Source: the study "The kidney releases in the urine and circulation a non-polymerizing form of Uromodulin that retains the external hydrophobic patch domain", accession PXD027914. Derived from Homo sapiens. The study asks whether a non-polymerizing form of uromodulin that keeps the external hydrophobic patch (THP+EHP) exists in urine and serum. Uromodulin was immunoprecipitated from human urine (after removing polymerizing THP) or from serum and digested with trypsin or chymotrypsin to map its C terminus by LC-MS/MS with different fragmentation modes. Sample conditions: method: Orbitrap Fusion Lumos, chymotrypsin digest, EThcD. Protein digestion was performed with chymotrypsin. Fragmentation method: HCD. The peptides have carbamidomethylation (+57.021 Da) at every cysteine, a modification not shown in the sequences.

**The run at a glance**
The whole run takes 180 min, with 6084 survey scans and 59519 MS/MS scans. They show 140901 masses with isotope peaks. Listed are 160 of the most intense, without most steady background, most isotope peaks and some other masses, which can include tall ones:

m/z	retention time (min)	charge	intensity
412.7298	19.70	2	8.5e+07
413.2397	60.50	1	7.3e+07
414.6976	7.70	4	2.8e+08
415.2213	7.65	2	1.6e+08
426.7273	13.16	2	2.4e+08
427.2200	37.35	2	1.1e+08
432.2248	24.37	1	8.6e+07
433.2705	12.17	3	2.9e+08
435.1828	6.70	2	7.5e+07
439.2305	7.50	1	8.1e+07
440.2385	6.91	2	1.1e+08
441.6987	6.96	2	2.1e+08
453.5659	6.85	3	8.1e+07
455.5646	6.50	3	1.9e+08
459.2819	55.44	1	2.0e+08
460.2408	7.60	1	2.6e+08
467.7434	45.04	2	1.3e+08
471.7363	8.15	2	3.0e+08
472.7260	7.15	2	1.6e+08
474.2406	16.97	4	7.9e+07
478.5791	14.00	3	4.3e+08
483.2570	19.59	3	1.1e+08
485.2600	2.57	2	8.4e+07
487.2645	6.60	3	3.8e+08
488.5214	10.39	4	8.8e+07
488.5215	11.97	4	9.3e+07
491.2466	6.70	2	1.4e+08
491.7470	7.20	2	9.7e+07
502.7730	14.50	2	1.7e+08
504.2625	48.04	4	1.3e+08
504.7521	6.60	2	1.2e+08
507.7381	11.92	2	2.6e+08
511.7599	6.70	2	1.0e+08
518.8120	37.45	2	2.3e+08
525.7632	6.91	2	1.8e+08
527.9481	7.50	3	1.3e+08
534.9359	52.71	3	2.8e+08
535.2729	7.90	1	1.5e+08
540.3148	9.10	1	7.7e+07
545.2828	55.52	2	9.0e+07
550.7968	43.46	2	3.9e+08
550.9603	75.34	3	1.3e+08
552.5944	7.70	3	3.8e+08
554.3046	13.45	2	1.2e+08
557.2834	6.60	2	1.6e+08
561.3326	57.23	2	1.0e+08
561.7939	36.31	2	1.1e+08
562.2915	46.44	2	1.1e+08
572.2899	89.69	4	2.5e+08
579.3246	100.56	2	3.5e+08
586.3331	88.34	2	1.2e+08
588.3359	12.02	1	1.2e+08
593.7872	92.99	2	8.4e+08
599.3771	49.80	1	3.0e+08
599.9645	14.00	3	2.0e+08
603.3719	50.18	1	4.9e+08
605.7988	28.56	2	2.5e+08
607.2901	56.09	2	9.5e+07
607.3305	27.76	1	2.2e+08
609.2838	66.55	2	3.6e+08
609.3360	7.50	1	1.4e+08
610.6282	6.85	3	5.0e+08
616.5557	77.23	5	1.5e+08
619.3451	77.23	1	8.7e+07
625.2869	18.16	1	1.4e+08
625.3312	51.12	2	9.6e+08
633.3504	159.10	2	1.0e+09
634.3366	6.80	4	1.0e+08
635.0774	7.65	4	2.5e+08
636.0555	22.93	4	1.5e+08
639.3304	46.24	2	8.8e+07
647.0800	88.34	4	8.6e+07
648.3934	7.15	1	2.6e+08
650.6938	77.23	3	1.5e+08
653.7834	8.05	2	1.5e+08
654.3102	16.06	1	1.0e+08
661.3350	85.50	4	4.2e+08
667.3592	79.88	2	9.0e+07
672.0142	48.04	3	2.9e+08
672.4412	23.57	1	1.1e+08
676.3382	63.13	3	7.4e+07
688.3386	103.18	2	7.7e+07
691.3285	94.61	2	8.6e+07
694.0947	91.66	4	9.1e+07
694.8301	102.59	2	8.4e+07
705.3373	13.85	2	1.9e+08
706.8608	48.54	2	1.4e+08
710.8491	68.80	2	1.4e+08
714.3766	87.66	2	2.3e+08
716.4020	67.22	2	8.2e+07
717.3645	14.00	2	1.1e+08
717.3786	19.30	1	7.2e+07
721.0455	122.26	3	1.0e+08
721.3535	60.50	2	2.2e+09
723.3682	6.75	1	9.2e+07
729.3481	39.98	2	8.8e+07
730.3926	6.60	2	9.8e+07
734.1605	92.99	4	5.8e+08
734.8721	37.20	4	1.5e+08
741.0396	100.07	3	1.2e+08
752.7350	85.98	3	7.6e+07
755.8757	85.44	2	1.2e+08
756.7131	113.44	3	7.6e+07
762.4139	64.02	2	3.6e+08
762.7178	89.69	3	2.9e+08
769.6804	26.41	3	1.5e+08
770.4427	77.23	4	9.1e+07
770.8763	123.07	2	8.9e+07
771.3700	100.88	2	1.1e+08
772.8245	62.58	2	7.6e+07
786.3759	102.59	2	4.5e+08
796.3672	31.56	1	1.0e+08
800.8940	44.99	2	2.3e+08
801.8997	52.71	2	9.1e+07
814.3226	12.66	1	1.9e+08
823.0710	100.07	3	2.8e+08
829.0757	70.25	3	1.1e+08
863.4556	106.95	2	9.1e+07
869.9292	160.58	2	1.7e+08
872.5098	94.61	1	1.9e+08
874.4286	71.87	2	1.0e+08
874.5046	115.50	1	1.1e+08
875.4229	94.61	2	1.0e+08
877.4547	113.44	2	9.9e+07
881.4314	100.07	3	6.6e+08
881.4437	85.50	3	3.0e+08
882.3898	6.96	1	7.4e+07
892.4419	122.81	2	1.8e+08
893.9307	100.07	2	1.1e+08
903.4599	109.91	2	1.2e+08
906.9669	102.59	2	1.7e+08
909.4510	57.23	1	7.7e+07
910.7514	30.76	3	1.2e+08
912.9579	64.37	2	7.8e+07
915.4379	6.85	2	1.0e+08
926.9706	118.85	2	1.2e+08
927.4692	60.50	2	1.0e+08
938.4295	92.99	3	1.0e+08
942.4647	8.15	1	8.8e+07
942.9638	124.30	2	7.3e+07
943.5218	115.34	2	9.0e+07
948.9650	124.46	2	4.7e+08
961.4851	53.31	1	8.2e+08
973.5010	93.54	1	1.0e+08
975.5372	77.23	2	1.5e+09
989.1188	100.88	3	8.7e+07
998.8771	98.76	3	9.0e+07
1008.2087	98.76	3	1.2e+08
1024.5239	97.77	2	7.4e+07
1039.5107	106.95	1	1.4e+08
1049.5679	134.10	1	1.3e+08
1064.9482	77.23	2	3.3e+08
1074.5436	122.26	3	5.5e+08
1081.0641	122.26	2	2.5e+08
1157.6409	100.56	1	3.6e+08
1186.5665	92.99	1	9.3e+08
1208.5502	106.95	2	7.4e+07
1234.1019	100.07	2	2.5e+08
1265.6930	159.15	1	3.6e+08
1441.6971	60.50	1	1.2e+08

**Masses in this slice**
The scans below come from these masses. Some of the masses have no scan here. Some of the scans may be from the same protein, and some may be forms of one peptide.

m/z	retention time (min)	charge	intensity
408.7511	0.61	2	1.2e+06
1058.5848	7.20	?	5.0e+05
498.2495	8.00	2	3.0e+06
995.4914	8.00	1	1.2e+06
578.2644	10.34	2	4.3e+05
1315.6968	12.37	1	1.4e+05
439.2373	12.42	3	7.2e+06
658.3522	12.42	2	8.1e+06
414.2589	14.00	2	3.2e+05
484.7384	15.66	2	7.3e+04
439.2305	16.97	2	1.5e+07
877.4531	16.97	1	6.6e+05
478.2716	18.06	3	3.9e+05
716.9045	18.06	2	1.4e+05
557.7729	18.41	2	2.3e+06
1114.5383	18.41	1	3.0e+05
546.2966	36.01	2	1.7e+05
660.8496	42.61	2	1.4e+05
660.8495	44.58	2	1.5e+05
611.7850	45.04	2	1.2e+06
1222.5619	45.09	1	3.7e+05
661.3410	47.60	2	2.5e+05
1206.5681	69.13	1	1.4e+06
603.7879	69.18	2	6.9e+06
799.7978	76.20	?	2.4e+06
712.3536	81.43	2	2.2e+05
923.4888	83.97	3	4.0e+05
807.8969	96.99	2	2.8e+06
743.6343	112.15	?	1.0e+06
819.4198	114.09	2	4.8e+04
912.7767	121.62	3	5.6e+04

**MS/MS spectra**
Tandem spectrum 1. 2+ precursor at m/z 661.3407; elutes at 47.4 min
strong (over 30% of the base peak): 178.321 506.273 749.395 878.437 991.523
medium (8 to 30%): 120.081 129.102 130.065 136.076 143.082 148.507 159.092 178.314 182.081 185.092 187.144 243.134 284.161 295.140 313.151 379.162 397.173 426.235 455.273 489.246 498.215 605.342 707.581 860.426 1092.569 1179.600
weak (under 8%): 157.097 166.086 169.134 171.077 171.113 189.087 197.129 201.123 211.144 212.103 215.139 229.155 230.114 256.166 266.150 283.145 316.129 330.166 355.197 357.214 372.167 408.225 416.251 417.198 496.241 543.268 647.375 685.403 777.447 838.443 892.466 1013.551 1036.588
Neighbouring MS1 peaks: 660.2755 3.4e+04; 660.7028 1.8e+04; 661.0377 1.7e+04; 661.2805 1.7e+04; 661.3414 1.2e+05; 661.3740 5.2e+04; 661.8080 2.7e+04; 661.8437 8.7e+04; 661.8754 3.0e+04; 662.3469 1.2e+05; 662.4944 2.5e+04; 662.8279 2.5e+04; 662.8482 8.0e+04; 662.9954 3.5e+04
Fragment ions: 120.081: immonium F | 129.102: internal GV-28 | 143.082: b2 | 157.097: internal GV | 166.086: y1 | 169.134: internal VP-28 | 171.077: internal ST-18 | 185.092: internal PS | 187.144: internal TL-28 | 189.087: internal ST | 197.129: internal VP | 212.103: b3-18 | 215.139: internal TL | 230.114: b3 | 243.134: internal LQ[Deamidated] | 266.150: internal VPS-18 | 284.161: internal VPS | 313.151: b4-18 | 330.166: internal LQ[Deamidated]S | 426.235: b5-18 | 489.246: y4-17 | 506.273: y4 | 605.342: y5 | 749.395: y7 | 860.426: y8-18 | 878.437: y8 | 991.523: y9 | 1092.569: y10 | 1179.600: y11
Sequences that fit:
  AASTLQ[Deamidated]SGVPSRF, 99%

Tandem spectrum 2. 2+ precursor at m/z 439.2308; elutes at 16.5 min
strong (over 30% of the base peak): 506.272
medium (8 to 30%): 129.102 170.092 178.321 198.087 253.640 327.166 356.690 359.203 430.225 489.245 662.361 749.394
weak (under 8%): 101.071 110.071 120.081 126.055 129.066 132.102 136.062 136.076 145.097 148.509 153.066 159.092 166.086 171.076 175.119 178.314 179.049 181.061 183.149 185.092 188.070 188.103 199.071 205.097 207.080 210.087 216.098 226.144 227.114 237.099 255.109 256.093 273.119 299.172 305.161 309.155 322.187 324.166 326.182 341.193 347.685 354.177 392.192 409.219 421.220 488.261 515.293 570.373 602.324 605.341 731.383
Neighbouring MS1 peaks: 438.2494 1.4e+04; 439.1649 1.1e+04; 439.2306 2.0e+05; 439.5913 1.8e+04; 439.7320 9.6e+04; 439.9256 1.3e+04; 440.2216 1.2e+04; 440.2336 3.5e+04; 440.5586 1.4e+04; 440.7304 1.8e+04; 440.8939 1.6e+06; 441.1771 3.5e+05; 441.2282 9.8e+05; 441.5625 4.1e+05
Compared with scan 1, this peptide measures about 444.22 Da lighter. Shared peaks include that scan's y1, y4, y5 and y7.
Fragment ions: 101.071: a1 | 120.081: immonium F | 166.086: y1 | 185.092: internal PS | 188.103: a2 | 198.087: b2-18 | 199.071: b2-17 | 216.098: b2 | 253.640: y4^2+ | 255.109: b3-18 | 256.093: b3-17 | 273.119: b3 | 305.161: y2-17 | 322.187: y2 | 341.193: internal PSR | 347.685: b7-18^2+ | 354.177: b4-18 | 356.690: b7^2+ | 392.192: y3-17 | 409.219: y3 | 430.225: prec-18^2+ | 488.261: y4-18 | 489.245: y4-17 | 506.272: y4 | 605.341: y5 | 662.361: y6 | 731.383: y7-18 | 749.394: y7
Sequences that fit:
  QSGVPSRF, 99%

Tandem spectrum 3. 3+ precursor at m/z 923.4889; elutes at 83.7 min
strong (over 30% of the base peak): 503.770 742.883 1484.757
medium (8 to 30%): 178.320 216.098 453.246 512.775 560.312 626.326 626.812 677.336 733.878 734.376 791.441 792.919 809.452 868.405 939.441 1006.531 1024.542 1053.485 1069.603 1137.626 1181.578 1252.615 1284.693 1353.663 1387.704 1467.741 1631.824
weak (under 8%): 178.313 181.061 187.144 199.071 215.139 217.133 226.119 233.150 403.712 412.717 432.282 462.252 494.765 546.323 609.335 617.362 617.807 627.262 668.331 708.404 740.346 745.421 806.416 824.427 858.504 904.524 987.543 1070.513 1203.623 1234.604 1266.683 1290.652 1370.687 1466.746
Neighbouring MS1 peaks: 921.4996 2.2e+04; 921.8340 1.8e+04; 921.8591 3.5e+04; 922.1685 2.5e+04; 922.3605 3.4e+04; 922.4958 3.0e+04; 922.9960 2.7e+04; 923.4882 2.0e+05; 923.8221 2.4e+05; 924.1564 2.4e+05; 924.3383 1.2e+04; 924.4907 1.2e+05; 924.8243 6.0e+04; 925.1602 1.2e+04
Fragment ions: 453.246: internal PGIAN | 1006.531: y10-18 | 1024.542: y10 | 1137.626: y11 | 1266.683: b12-18 | 1284.693: b12 | 1370.687: y13-17 | 1387.704: y13 | 1466.746: y14-18 | 1467.741: y14-17 | 1484.757: y14 | 1631.824: b15
Sequences that fit:
  VPDLGQVPEIHVPSYLPDLPGIANDL, 60%

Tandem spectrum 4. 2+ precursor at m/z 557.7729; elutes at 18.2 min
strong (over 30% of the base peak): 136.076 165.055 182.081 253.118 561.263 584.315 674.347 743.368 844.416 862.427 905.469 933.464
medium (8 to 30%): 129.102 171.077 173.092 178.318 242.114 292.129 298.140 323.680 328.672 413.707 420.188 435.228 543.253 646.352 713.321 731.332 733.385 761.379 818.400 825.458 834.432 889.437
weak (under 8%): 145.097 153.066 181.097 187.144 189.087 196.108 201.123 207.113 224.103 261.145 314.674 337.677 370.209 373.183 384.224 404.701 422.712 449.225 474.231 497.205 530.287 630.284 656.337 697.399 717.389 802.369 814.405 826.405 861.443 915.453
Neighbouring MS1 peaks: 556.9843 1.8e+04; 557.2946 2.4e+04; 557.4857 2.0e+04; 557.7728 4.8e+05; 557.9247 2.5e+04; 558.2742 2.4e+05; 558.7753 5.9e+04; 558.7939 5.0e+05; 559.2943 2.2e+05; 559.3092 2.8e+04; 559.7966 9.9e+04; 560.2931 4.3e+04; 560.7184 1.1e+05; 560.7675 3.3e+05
Fragment ions: 136.076: immonium Y | 145.097: internal TA-28 | 171.077: internal TS-18 | 173.092: internal TA | 182.081: y1 | 189.087: internal TS | 201.123: internal SI | 253.118: y2 | 328.672: b6-18^2+ | 337.677: b6^2+ | 373.183: b3 | 422.712: b8-18^2+ | 474.231: b4 | 543.253: b5-18 | 561.263: b5 | 646.352: a6 | 656.337: b6-18 | 674.347: b6 | 733.385: a7 | 743.368: b7-18 | 761.379: b7 | 834.432: a8 | 844.416: b8-18 | 862.427: b8 | 905.469: a9 | 915.453: b9-18 | 933.464: b9
Sequences that fit:
  TRDTSISTAY, 99%

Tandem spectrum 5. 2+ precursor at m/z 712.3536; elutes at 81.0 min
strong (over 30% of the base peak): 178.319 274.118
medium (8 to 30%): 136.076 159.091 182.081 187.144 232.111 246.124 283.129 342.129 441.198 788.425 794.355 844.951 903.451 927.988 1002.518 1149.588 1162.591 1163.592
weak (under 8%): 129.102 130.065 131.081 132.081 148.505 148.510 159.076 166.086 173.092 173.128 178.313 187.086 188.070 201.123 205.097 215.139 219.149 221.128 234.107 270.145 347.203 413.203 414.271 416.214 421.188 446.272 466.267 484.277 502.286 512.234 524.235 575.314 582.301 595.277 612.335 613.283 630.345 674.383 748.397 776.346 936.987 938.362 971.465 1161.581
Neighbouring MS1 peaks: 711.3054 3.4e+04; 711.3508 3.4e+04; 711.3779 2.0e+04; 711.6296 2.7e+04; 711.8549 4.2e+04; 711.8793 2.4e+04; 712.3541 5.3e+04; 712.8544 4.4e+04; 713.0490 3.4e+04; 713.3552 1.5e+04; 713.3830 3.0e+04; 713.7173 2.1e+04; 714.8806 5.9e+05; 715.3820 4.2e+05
Fragment ions: 136.076: immonium Y | 182.081: y1 | 187.144: a2 | 215.139: b2 | 283.129: y2 | 484.277: b5-18 | 502.286: b5 | 612.335: b6-18 | 630.345: b6 | 776.346: y7-18 | 794.355: y7 | 971.465: b9
Sequences that fit:
  TISSLQPEDVATY, 99%

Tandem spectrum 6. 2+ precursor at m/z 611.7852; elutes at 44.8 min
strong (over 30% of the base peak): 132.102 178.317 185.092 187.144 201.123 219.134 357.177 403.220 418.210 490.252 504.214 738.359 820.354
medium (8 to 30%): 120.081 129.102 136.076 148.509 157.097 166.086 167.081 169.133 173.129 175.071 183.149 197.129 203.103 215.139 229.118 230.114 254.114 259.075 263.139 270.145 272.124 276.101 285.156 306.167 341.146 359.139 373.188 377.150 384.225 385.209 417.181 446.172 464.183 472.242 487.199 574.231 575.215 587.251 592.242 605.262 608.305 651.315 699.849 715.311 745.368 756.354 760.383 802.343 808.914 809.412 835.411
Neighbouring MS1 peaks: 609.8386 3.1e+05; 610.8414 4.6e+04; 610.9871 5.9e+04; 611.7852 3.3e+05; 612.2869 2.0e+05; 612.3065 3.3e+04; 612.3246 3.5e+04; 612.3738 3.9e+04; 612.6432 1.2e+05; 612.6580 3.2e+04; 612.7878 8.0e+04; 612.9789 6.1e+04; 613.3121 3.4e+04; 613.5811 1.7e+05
Fragment ions: 132.102: y1 | 201.123: a2 | 219.134: y2 | 229.118: b2 | 254.114: internal SPS-18 | 272.124: internal SPS | 306.167: y3 | 357.177: b3 | 359.139: internal QM[Oxidation]T-18 | 377.150: internal QM[Oxidation]T | 385.209: y4-18 | 403.220: y4 | 464.183: internal M[Oxidation]TQS | 472.242: y5-18 | 490.252: y5 | 504.214: b4 | 587.251: b5-18 | 605.262: b5 | 715.311: b6-18 | 756.354: b7-64 | 802.343: b7-18 | 820.354: b7
Sequences that fit:
  DIQM[Oxidation]TQSPSSL, 99%

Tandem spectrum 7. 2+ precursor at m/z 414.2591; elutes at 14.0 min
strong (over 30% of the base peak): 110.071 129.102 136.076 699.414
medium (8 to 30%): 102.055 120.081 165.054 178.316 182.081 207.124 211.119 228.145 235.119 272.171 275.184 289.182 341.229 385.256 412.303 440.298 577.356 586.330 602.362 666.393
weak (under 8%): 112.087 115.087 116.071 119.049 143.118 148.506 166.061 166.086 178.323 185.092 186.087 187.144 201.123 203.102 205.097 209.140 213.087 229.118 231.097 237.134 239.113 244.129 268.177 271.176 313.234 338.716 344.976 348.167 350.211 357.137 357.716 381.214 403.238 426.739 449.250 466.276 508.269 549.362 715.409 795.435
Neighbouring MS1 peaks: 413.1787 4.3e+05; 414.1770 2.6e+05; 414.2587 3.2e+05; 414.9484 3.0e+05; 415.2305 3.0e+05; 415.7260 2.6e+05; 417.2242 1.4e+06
Fragment ions: 112.087: immonium R-17 | 271.176: y2-17 | 350.211: y7^2+ | 602.362: y6 | 699.414: y7
Sequences that fit:
  KPGGSLRL, 55%

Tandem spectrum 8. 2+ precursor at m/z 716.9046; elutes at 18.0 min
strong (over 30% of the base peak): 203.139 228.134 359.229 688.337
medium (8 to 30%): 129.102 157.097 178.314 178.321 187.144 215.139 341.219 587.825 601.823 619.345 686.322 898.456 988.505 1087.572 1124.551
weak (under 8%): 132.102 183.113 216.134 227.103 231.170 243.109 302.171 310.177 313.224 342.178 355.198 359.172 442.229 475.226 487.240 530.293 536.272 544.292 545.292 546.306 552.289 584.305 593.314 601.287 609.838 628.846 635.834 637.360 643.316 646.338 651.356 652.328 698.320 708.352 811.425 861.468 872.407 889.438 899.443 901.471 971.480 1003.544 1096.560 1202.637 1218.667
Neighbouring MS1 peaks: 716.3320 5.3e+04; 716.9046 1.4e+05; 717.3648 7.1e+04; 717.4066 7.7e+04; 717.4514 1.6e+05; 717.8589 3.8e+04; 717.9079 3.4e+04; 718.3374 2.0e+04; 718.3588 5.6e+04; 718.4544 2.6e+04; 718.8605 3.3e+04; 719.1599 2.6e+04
Fragment ions: 132.102: y1 | 187.144: a2 | 215.139: b2 | 231.170: y2 | 302.171: b3 | 545.292: b5 | 552.289: b10^2+ | 593.314: b11-17^2+ | 601.823: b11^2+ | 609.838: y11^2+ | 646.338: b6 | 651.356: b12^2+ | 861.468: b8 | 1003.544: y9 | 1202.637: b11 | 1218.667: y11
Sequences that fit:
  TISKDTSKNQVVL, 99%

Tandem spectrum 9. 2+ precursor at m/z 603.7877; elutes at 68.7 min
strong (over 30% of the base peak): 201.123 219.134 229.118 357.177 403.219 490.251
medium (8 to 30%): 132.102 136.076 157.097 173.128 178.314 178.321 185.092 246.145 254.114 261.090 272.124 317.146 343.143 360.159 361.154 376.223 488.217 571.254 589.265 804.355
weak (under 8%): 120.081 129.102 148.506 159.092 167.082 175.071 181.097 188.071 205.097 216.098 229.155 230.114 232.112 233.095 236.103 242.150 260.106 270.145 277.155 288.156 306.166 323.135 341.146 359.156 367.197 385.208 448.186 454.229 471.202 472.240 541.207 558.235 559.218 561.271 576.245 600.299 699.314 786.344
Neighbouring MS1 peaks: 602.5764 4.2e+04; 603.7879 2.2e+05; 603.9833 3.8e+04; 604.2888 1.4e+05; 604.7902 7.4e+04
Against scan 6, the neutral mass is about 16.00 Da lighter. Recurring here: scan 6's b2, b3, y1, y2, y3, y4 and y5. Shifted by that mass: that scan's b4 to 488.217, b5 to 589.265, b7 to 804.355.
Fragment ions: 132.102: y1 | 157.097: internal SP-28 | 167.082: internal SP-18 | 175.071: internal SS | 185.092: internal SP | 201.123: a2 | 216.098: internal QS | 219.134: y2 | 229.118: b2 | 230.114: internal TQ | 232.112: internal QM-28 | 233.095: internal MT | 242.150: internal IQ | 254.114: internal SPS-18 | 260.106: internal QM | 272.124: internal SPS | 288.156: y3-18 | 306.166: y3 | 317.146: internal TQS | 343.143: internal QMT-18 | 357.177: b3 | 359.156: internal SPSS | 361.154: internal QMT | 385.208: y4-18 | 403.219: y4 | 448.186: internal MTQS | 472.240: y5-18 | 488.217: b4 | 490.251: y5 | 561.271: a5 | 571.254: b5-18 | 589.265: b5 | 600.299: y6-18 | 699.314: b6-18 | 786.344: b7-18 | 804.355: b7
Sequences that fit:
  DIQMTQSPSSL, 99%

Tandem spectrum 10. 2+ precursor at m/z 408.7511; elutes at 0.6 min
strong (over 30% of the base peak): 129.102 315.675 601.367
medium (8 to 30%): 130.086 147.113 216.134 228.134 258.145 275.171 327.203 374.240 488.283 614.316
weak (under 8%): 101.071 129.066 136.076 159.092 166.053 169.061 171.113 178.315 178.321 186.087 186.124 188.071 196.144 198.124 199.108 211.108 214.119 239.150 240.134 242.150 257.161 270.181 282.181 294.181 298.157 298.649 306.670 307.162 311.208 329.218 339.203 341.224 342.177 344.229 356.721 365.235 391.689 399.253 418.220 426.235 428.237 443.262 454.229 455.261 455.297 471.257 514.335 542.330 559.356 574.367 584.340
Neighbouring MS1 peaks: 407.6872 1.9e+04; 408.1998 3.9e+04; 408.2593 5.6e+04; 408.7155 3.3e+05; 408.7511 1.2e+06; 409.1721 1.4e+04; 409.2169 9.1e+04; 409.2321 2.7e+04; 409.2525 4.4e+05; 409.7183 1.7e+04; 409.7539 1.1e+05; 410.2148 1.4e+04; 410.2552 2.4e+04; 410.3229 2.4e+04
Fragment ions: 101.071: immonium Q | 129.102: y1-18 | 130.086: y1-17 | 147.113: y1 | 198.124: b2-18 | 199.108: b2-17 | 216.134: b2 | 257.161: y2-18 | 258.145: y2-17 | 275.171: y2 | 311.208: b3-18 | 327.203: internal LNV | 329.218: b3 | 342.177: internal NVQ | 356.721: y6-17^2+ | 365.235: y6^2+ | 374.240: y3 | 426.235: b4-17 | 443.262: b4 | 455.261: internal LNVQ | 455.297: internal KLNV | 471.257: y4-17 | 488.283: y4 | 514.335: a5 | 542.330: b5 | 584.340: y5-17 | 601.367: y5
Sequences that fit:
  SKLNVQK, 99%

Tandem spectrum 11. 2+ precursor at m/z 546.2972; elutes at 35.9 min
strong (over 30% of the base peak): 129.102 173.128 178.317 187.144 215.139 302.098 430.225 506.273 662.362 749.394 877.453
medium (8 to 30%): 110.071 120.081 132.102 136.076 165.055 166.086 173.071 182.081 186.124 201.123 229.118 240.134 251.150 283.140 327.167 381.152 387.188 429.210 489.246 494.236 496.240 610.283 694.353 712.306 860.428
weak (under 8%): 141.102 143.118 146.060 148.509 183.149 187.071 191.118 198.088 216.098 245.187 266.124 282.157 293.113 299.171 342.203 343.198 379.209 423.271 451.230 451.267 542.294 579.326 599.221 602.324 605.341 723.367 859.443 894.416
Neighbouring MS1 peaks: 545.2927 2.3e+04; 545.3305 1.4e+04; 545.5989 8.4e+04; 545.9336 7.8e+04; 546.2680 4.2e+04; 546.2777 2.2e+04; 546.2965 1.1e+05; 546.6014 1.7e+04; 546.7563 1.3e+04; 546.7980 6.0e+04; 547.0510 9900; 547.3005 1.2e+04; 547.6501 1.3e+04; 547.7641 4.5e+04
Relative to scan 2, this peptide measures about 214.13 Da heavier. Shared peaks include that scan's y1, y4, y5, y6 and y7. Moved by the same mass: that scan's b2 to 430.225 (b4 here).
Fragment ions: 120.081: immonium F | 166.086: y1 | 187.144: a2 | 198.088: internal QS-18 | 215.139: b2 | 216.098: internal QS | 343.198: b3 | 430.225: b4 | 489.246: y4-17 | 506.273: y4 | 605.341: y5 | 662.362: y6 | 749.394: y7 | 859.443: y8-18 | 860.428: y8-17 | 877.453: y8
Sequences that fit:
  TLQSGVPSRF, 99%

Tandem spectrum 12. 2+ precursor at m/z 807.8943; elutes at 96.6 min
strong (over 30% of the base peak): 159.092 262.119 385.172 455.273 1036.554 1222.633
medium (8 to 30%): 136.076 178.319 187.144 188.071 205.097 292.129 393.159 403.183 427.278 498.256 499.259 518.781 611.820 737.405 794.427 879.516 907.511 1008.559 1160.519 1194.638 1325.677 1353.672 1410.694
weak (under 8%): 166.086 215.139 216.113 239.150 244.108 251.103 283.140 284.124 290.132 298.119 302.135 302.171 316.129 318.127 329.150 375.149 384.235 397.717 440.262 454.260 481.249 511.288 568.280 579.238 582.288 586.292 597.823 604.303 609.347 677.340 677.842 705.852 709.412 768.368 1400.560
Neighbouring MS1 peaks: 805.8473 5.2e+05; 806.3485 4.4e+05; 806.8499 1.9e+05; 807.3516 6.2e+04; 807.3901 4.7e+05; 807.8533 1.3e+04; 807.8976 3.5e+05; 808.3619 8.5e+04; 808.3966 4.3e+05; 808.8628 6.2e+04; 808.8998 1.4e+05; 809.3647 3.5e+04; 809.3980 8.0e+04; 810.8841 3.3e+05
Fragment ions: 159.092: immonium W | 205.097: y1 | 239.150: b2-17 | 244.108: y2-18 | 262.119: y2 | 283.140: internal PGQ | 290.132: internal WM-28 | 298.119: internal EW-18 | 316.129: internal EW | 318.127: internal WM | 375.149: y3-18 | 384.235: b3 | 393.159: y3 | 397.717: b8^2+ | 427.278: a4 | 454.260: b9^2+ | 455.273: b4 | 518.781: b10^2+ | 579.238: y4 | 582.288: internal PGQGLE | 609.347: b6 | 611.820: b11^2+ | 677.340: b12^2+ | 677.842: b12^2+ iso1 | 705.852: b13^2+ | 709.412: a7 | 737.405: b7 | 794.427: b8 | 879.516: a9 | 907.511: b9 | 1008.559: a10 | 1036.554: b10 | 1160.519: y10 | 1194.638: a11 | 1222.633: b11 | 1325.677: a12 | 1353.672: b12 | 1410.694: b13
Sequences that fit:
  VRQAPGQGLEWMGW, 99%

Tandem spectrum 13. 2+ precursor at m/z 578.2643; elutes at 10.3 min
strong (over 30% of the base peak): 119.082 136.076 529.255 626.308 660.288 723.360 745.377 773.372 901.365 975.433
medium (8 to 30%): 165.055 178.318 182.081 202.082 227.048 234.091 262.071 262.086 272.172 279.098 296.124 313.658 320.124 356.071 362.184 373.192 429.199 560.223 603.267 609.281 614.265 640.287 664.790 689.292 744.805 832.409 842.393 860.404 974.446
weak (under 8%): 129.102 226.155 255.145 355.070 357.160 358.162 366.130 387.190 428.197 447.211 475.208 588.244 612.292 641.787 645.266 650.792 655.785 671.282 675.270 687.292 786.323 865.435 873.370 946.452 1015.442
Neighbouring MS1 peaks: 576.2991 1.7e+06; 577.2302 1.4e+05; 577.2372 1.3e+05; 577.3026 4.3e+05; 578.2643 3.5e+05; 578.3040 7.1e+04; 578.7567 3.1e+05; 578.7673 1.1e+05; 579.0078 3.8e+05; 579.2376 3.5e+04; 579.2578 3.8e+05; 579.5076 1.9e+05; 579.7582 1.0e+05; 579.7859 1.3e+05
Fragment ions: 136.076: immonium Y | 182.081: y1 | 279.098: y2-17 | 296.124: y2 | 366.130: y3-17 | 387.190: b7^2+ | 447.211: a4 | 475.208: b4 | 603.267: b5 | 660.288: b6 | 745.377: a7 | 773.372: b7 | 832.409: a8 | 842.393: b8-18 | 860.404: b8 | 946.452: a9 | 974.446: b9
Sequences that fit:
  CRASQGISNY, 99%

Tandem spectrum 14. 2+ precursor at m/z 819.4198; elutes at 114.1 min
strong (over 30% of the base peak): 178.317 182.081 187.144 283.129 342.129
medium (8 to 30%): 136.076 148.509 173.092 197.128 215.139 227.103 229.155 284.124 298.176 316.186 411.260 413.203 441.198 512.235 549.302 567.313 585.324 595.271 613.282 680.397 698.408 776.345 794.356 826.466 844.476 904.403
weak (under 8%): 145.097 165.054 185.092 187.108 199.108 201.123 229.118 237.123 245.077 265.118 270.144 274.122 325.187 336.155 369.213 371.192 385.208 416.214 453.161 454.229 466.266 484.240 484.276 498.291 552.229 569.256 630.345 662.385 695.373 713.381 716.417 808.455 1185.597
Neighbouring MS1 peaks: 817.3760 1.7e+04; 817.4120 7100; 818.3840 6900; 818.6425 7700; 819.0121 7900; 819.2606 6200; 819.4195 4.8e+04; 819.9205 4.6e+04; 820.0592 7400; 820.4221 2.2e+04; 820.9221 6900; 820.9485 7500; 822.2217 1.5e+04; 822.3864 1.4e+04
Against scan 5, this peptide measures about 214.13 Da heavier. Shared peaks include that scan's b2, y1, y2 and y7. Shifted by that mass: that scan's b5 to 716.417 (b7 here), b6 to 844.476 (b8 here), b9 to 1185.597 (b11 here).
Fragment ions: 136.076: immonium Y | 145.097: internal AT-28 | 173.092: internal AT | 182.081: y1 | 187.144: a2 | 197.128: b2-18 | 199.108: internal PE-28 | 201.123: internal IS | 215.139: b2 | 227.103: internal PE | 245.077: internal ED | 265.118: y2-18 | 283.129: y2 | 298.176: b3-18 | 316.186: b3 | 336.155: y3-18 | 342.129: internal PED | 411.260: b4-18 | 416.214: internal SSLQ | 441.198: internal PEDV | 498.291: b5-18 | 512.235: internal PEDVA | 585.324: b6-18 | 613.282: internal PEDVAT | 698.408: b7-18 | 716.417: b7 | 776.345: y7-18 | 794.356: y7 | 826.466: b8-18 | 844.476: b8 | 904.403: y8-18 | 1185.597: b11
Sequences that fit:
  TLTISSLQPEDVATY, 99%

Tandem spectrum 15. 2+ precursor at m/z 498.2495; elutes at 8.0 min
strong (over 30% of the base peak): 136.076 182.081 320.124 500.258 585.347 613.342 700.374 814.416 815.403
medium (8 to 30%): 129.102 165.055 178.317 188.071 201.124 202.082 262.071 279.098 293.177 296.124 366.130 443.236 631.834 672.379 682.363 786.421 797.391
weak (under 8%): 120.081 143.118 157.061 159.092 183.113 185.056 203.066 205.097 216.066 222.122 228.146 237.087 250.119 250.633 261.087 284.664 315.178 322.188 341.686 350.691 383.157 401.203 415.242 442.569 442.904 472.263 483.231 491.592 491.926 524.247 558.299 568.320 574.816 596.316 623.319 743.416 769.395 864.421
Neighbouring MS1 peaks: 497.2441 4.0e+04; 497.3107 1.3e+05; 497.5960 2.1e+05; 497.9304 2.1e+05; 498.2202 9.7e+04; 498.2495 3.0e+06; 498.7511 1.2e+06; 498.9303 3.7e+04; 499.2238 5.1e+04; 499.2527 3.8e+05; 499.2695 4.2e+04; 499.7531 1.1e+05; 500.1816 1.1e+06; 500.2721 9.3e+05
Compared with scan 13, this peptide measures about 160.03 Da lighter. The peaks in common include scan 13's y1 and y2. Shifted by that mass: that scan's b4 to 315.178 (b3 here), b5 to 443.236 (b4 here), b6 to 500.258 (b5 here), b7 to 613.342 (b6 here), b8 to 700.374 (b7 here).
Fragment ions: 136.076: immonium Y | 182.081: y1 | 183.113: internal IS-18 | 201.124: internal IS | 202.082: internal SN | 222.122: b4^2+ | 228.146: b2 | 250.633: b5^2+ | 279.098: y2-17 | 296.124: y2 | 315.178: b3 | 341.686: b7-18^2+ | 350.691: b7^2+ | 366.130: y3-17 | 383.157: y3 | 415.242: a4 | 443.236: b4 | 472.263: a5 | 483.231: b5-17 | 500.258: b5 | 585.347: a6 | 596.316: b6-17 | 613.342: b6 | 672.379: a7 | 682.363: b7-18 | 700.374: b7 | 786.421: a8 | 797.391: b8-17 | 814.416: b8
Sequences that fit:
  RASQGISNY, 99%

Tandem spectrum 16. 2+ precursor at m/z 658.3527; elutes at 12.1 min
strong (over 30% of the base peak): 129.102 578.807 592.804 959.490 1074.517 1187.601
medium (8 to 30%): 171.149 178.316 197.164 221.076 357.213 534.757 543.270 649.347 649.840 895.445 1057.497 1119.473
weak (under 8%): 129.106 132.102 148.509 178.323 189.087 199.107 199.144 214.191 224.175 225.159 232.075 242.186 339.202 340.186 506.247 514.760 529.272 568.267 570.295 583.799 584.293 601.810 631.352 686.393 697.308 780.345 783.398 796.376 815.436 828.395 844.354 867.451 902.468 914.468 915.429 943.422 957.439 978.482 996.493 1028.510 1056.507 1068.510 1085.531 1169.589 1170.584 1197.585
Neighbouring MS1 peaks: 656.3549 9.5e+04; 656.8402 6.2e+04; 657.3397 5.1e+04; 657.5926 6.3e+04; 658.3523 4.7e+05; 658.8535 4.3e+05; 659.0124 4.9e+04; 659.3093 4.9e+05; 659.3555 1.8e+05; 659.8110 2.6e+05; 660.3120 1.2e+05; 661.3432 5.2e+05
Fragment ions: 132.102: y1 | 214.191: a2 | 224.175: b2-18 | 225.159: b2-17 | 242.186: b2 | 339.202: b3-18 | 340.186: b3-17 | 357.213: b3 | 506.247: b9-17^2+ | 514.760: b9^2+ | 534.757: b10-17^2+ | 543.270: b10^2+ | 583.799: b11-18^2+ | 584.293: b11-17^2+ | 592.804: b11^2+ | 649.347: prec-18^2+ | 649.840: prec-17^2+ | 686.393: y6 | 815.436: y7 | 902.468: y8 | 914.468: b8 | 959.490: y9 | 1028.510: b9 | 1056.507: y10-18 | 1057.497: y10-17 | 1068.510: b10-17 | 1074.517: y10 | 1085.531: b10 | 1169.589: y11-18 | 1170.584: y11-17 | 1187.601: y11
Sequences that fit:
  KIDGSERQNGVL, 99%

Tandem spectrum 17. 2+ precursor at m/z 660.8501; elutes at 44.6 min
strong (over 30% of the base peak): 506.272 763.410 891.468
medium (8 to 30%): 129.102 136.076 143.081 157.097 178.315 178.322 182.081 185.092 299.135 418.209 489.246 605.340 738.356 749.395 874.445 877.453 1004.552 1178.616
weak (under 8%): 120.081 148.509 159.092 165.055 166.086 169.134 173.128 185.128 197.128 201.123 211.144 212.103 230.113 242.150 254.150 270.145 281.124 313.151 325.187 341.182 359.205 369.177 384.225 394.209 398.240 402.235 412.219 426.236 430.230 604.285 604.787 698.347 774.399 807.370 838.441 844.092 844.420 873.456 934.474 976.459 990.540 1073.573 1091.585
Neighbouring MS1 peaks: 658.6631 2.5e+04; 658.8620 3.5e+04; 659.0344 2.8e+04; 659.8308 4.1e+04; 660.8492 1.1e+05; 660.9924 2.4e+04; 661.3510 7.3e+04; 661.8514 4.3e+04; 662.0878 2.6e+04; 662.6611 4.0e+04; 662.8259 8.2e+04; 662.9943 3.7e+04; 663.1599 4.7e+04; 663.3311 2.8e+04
Relative to scan 1, the neutral mass is about 0.98 Da lighter. Shared peaks include scan 1's b2, b3, y1, y4, y5 and y7. Shifted by that mass: scan 1's y8 to 877.453, y9 to 990.540, y10 to 1091.585, y11 to 1178.616.
Fragment ions: 120.081: immonium F | 143.081: b2 | 166.086: y1 | 212.103: b3-18 | 230.113: b3 | 254.150: internal GVP | 313.151: b4-18 | 341.182: internal SGVP | 426.236: b5-18 | 430.230: internal STLQ | 489.246: y4-17 | 506.272: y4 | 605.340: y5 | 698.347: b8-18 | 749.395: y7 | 877.453: y8 | 990.540: y9 | 1073.573: y10-18 | 1091.585: y10 | 1178.616: y11
Sequences that fit:
  AASTLQSGVPSRF, 99%

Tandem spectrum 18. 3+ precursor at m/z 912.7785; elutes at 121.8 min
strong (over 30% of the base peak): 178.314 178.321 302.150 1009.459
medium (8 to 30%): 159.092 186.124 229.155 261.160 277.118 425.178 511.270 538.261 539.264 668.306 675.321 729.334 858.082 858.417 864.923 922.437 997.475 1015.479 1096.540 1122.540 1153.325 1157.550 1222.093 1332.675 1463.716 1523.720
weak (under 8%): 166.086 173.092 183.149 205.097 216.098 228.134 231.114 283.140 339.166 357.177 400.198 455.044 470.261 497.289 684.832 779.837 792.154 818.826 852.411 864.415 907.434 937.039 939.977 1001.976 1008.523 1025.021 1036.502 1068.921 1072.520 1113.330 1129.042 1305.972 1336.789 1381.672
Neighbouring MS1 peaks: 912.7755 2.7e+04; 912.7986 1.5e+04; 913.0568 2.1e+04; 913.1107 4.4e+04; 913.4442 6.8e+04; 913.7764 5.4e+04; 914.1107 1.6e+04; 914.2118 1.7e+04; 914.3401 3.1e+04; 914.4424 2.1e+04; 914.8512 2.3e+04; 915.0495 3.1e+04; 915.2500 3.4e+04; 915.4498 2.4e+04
Fragment ions: 159.092: immonium W | 166.086: y1 | 277.118: y2-18 | 864.923: b15^2+ | 922.437: b16^2+ | 1009.459: b9 | 1015.479: b17^2+ | 1122.540: b10 | 1129.042: b19^2+ | 1157.550: b20^2+ | 1332.675: b12 | 1463.716: b13
Sequences that fit:
  N[Deamidated]STFRSVSELPIMHQDWLNGKEF, 75%

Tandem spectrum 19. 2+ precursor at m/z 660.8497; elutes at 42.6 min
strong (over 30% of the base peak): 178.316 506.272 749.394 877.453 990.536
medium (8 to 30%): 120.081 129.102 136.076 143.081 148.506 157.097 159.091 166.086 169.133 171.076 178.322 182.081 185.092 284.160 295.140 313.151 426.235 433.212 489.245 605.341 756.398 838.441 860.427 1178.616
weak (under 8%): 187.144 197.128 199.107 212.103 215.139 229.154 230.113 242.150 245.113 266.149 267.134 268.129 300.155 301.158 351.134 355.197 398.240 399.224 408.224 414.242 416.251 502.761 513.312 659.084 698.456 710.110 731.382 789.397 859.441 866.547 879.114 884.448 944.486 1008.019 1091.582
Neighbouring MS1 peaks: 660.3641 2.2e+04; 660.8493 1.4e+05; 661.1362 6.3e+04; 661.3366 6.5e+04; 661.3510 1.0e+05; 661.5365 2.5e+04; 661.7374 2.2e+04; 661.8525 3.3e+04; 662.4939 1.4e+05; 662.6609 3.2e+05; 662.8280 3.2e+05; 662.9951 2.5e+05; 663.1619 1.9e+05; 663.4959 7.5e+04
The same precursor as scan 17, but 2 min earlier. Shared peaks include scan 17's y1, y4, y5, y7, y8, y9, y10 and y11.
Fragment ions: 120.081: immonium F | 129.102: internal GV-28 | 143.081: b2 | 157.097: internal GV | 166.086: y1 | 169.133: internal VP-28 | 185.092: internal PS | 187.144: internal TL-28 | 197.128: internal VP | 212.103: b3-18 | 215.139: internal TL | 230.113: b3 | 242.150: internal LQ | 266.149: internal VPS-18 | 284.160: internal VPS | 313.151: b4-18 | 426.235: b5-18 | 489.245: y4-17 | 506.272: y4 | 605.341: y5 | 731.382: y7-18 | 749.394: y7 | 859.441: y8-18 | 860.427: y8-17 | 877.453: y8 | 990.536: y9 | 1091.582: y10 | 1178.616: y11
Sequences that fit:
  AASTLQSGVPSRF, 99%

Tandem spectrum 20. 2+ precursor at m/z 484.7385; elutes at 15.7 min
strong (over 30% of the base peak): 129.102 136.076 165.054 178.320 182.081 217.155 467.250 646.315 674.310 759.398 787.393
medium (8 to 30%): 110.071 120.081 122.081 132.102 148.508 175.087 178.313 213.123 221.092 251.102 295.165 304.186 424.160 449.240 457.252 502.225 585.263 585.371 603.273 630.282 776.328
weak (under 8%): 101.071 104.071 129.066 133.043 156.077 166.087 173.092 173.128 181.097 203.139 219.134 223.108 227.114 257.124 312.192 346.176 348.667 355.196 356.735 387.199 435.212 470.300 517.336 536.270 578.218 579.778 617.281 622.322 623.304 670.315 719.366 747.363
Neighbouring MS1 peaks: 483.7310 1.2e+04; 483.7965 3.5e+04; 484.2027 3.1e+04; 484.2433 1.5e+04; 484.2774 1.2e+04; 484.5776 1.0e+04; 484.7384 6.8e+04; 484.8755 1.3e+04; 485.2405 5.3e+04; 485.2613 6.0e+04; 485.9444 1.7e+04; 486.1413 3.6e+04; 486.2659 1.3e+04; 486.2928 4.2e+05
Fragment ions: 136.076: immonium Y | 173.092: internal TA | 182.081: y1 | 295.165: y2 | 387.199: b3 | 449.240: y4-18 | 467.250: y4 | 502.225: b4 | 585.263: b5-18 | 603.273: b5 | 646.315: a6 | 674.310: b6 | 759.398: a7 | 787.393: b7
Sequences that fit:
  RTEDTALY, 99%

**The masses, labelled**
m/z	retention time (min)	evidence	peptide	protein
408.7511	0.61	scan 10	SKLNVQK	-
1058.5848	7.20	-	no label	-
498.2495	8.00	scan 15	RASQGISNY	IGKV1-27 (or a close relative)
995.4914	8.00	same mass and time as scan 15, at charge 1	RASQGISNY	IGKV1-27 (or a close relative)
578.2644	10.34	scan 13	CRASQGISNY	IGKV1-27 (or a close relative)
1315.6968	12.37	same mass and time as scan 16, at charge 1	KIDGSERQNGVL	-
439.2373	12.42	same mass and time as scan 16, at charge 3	KIDGSERQNGVL	-
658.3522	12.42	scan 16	KIDGSERQNGVL	-
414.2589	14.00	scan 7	KPGGSLRL (uncertain)	IGHV3-21 (or a close relative), if the peptide is right
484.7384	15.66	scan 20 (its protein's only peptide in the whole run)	RTEDTALY	IGHV3-43 (rests on one peptide)
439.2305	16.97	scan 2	QSGVPSRF	IGKV1-27 (or a close relative)
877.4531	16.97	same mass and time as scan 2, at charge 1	QSGVPSRF	IGKV1-27 (or a close relative)
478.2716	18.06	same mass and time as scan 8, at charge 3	TISKDTSKNQVVL	IGHV2-70D (or a close relative)
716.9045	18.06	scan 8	TISKDTSKNQVVL	IGHV2-70D (or a close relative)
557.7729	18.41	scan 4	TRDTSISTAY	IGHV1-2
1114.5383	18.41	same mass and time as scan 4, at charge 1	TRDTSISTAY	IGHV1-2
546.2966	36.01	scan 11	TLQSGVPSRF	IGKV1-27 (or a close relative)
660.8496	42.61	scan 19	AASTLQSGVPSRF	IGKV1-27 (or a close relative)
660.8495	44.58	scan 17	AASTLQSGVPSRF	IGKV1-27 (or a close relative)
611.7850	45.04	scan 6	DIQM[Oxidation]TQSPSSL	IGKV1-27 (or a close relative)
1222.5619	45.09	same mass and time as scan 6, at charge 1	DIQM[Oxidation]TQSPSSL	IGKV1-27 (or a close relative)
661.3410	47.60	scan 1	AASTLQ[Deamidated]SGVPSRF	IGKV1-27 (or a close relative)
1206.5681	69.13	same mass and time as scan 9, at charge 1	DIQMTQSPSSL	IGKV1-27 (or a close relative)
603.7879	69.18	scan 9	DIQMTQSPSSL	IGKV1-27 (or a close relative)
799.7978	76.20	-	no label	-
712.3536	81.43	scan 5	TISSLQPEDVATY	IGKV1-27 (or a close relative)
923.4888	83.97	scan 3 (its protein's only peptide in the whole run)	VPDLGQVPEIHVPSYLPDLPGIANDL (uncertain)	WASHC1, if the peptide is right (rests on one peptide)
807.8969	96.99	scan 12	VRQAPGQGLEWMGW	IGHV1-2 (or a close relative)
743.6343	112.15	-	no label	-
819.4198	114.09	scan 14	TLTISSLQPEDVATY	IGKV1-27 (or a close relative)
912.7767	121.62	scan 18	N[Deamidated]STFRSVSELPIMHQDWLNGKEF (uncertain)	-

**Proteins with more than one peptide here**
- Scans 1, 2, 5, 6, 9, 11, 13, 14, 15, 17 and 19: 8 peptides of Immunoglobulin kappa variable 1-27 (IGKV1-27, A0A075B6S5). These scans cover residues 23-33, 45-54, 72-84 and 94-108 of its 117 residues. Each could also come from a close relative.
- Scans 4 and 12: 2 peptides of Immunoglobulin heavy variable 1-2 (IGHV1-2, P23083). These scans cover residues 56-69 and 90-99 of its 117 residues. 1 of the peptides could also come from a close relative.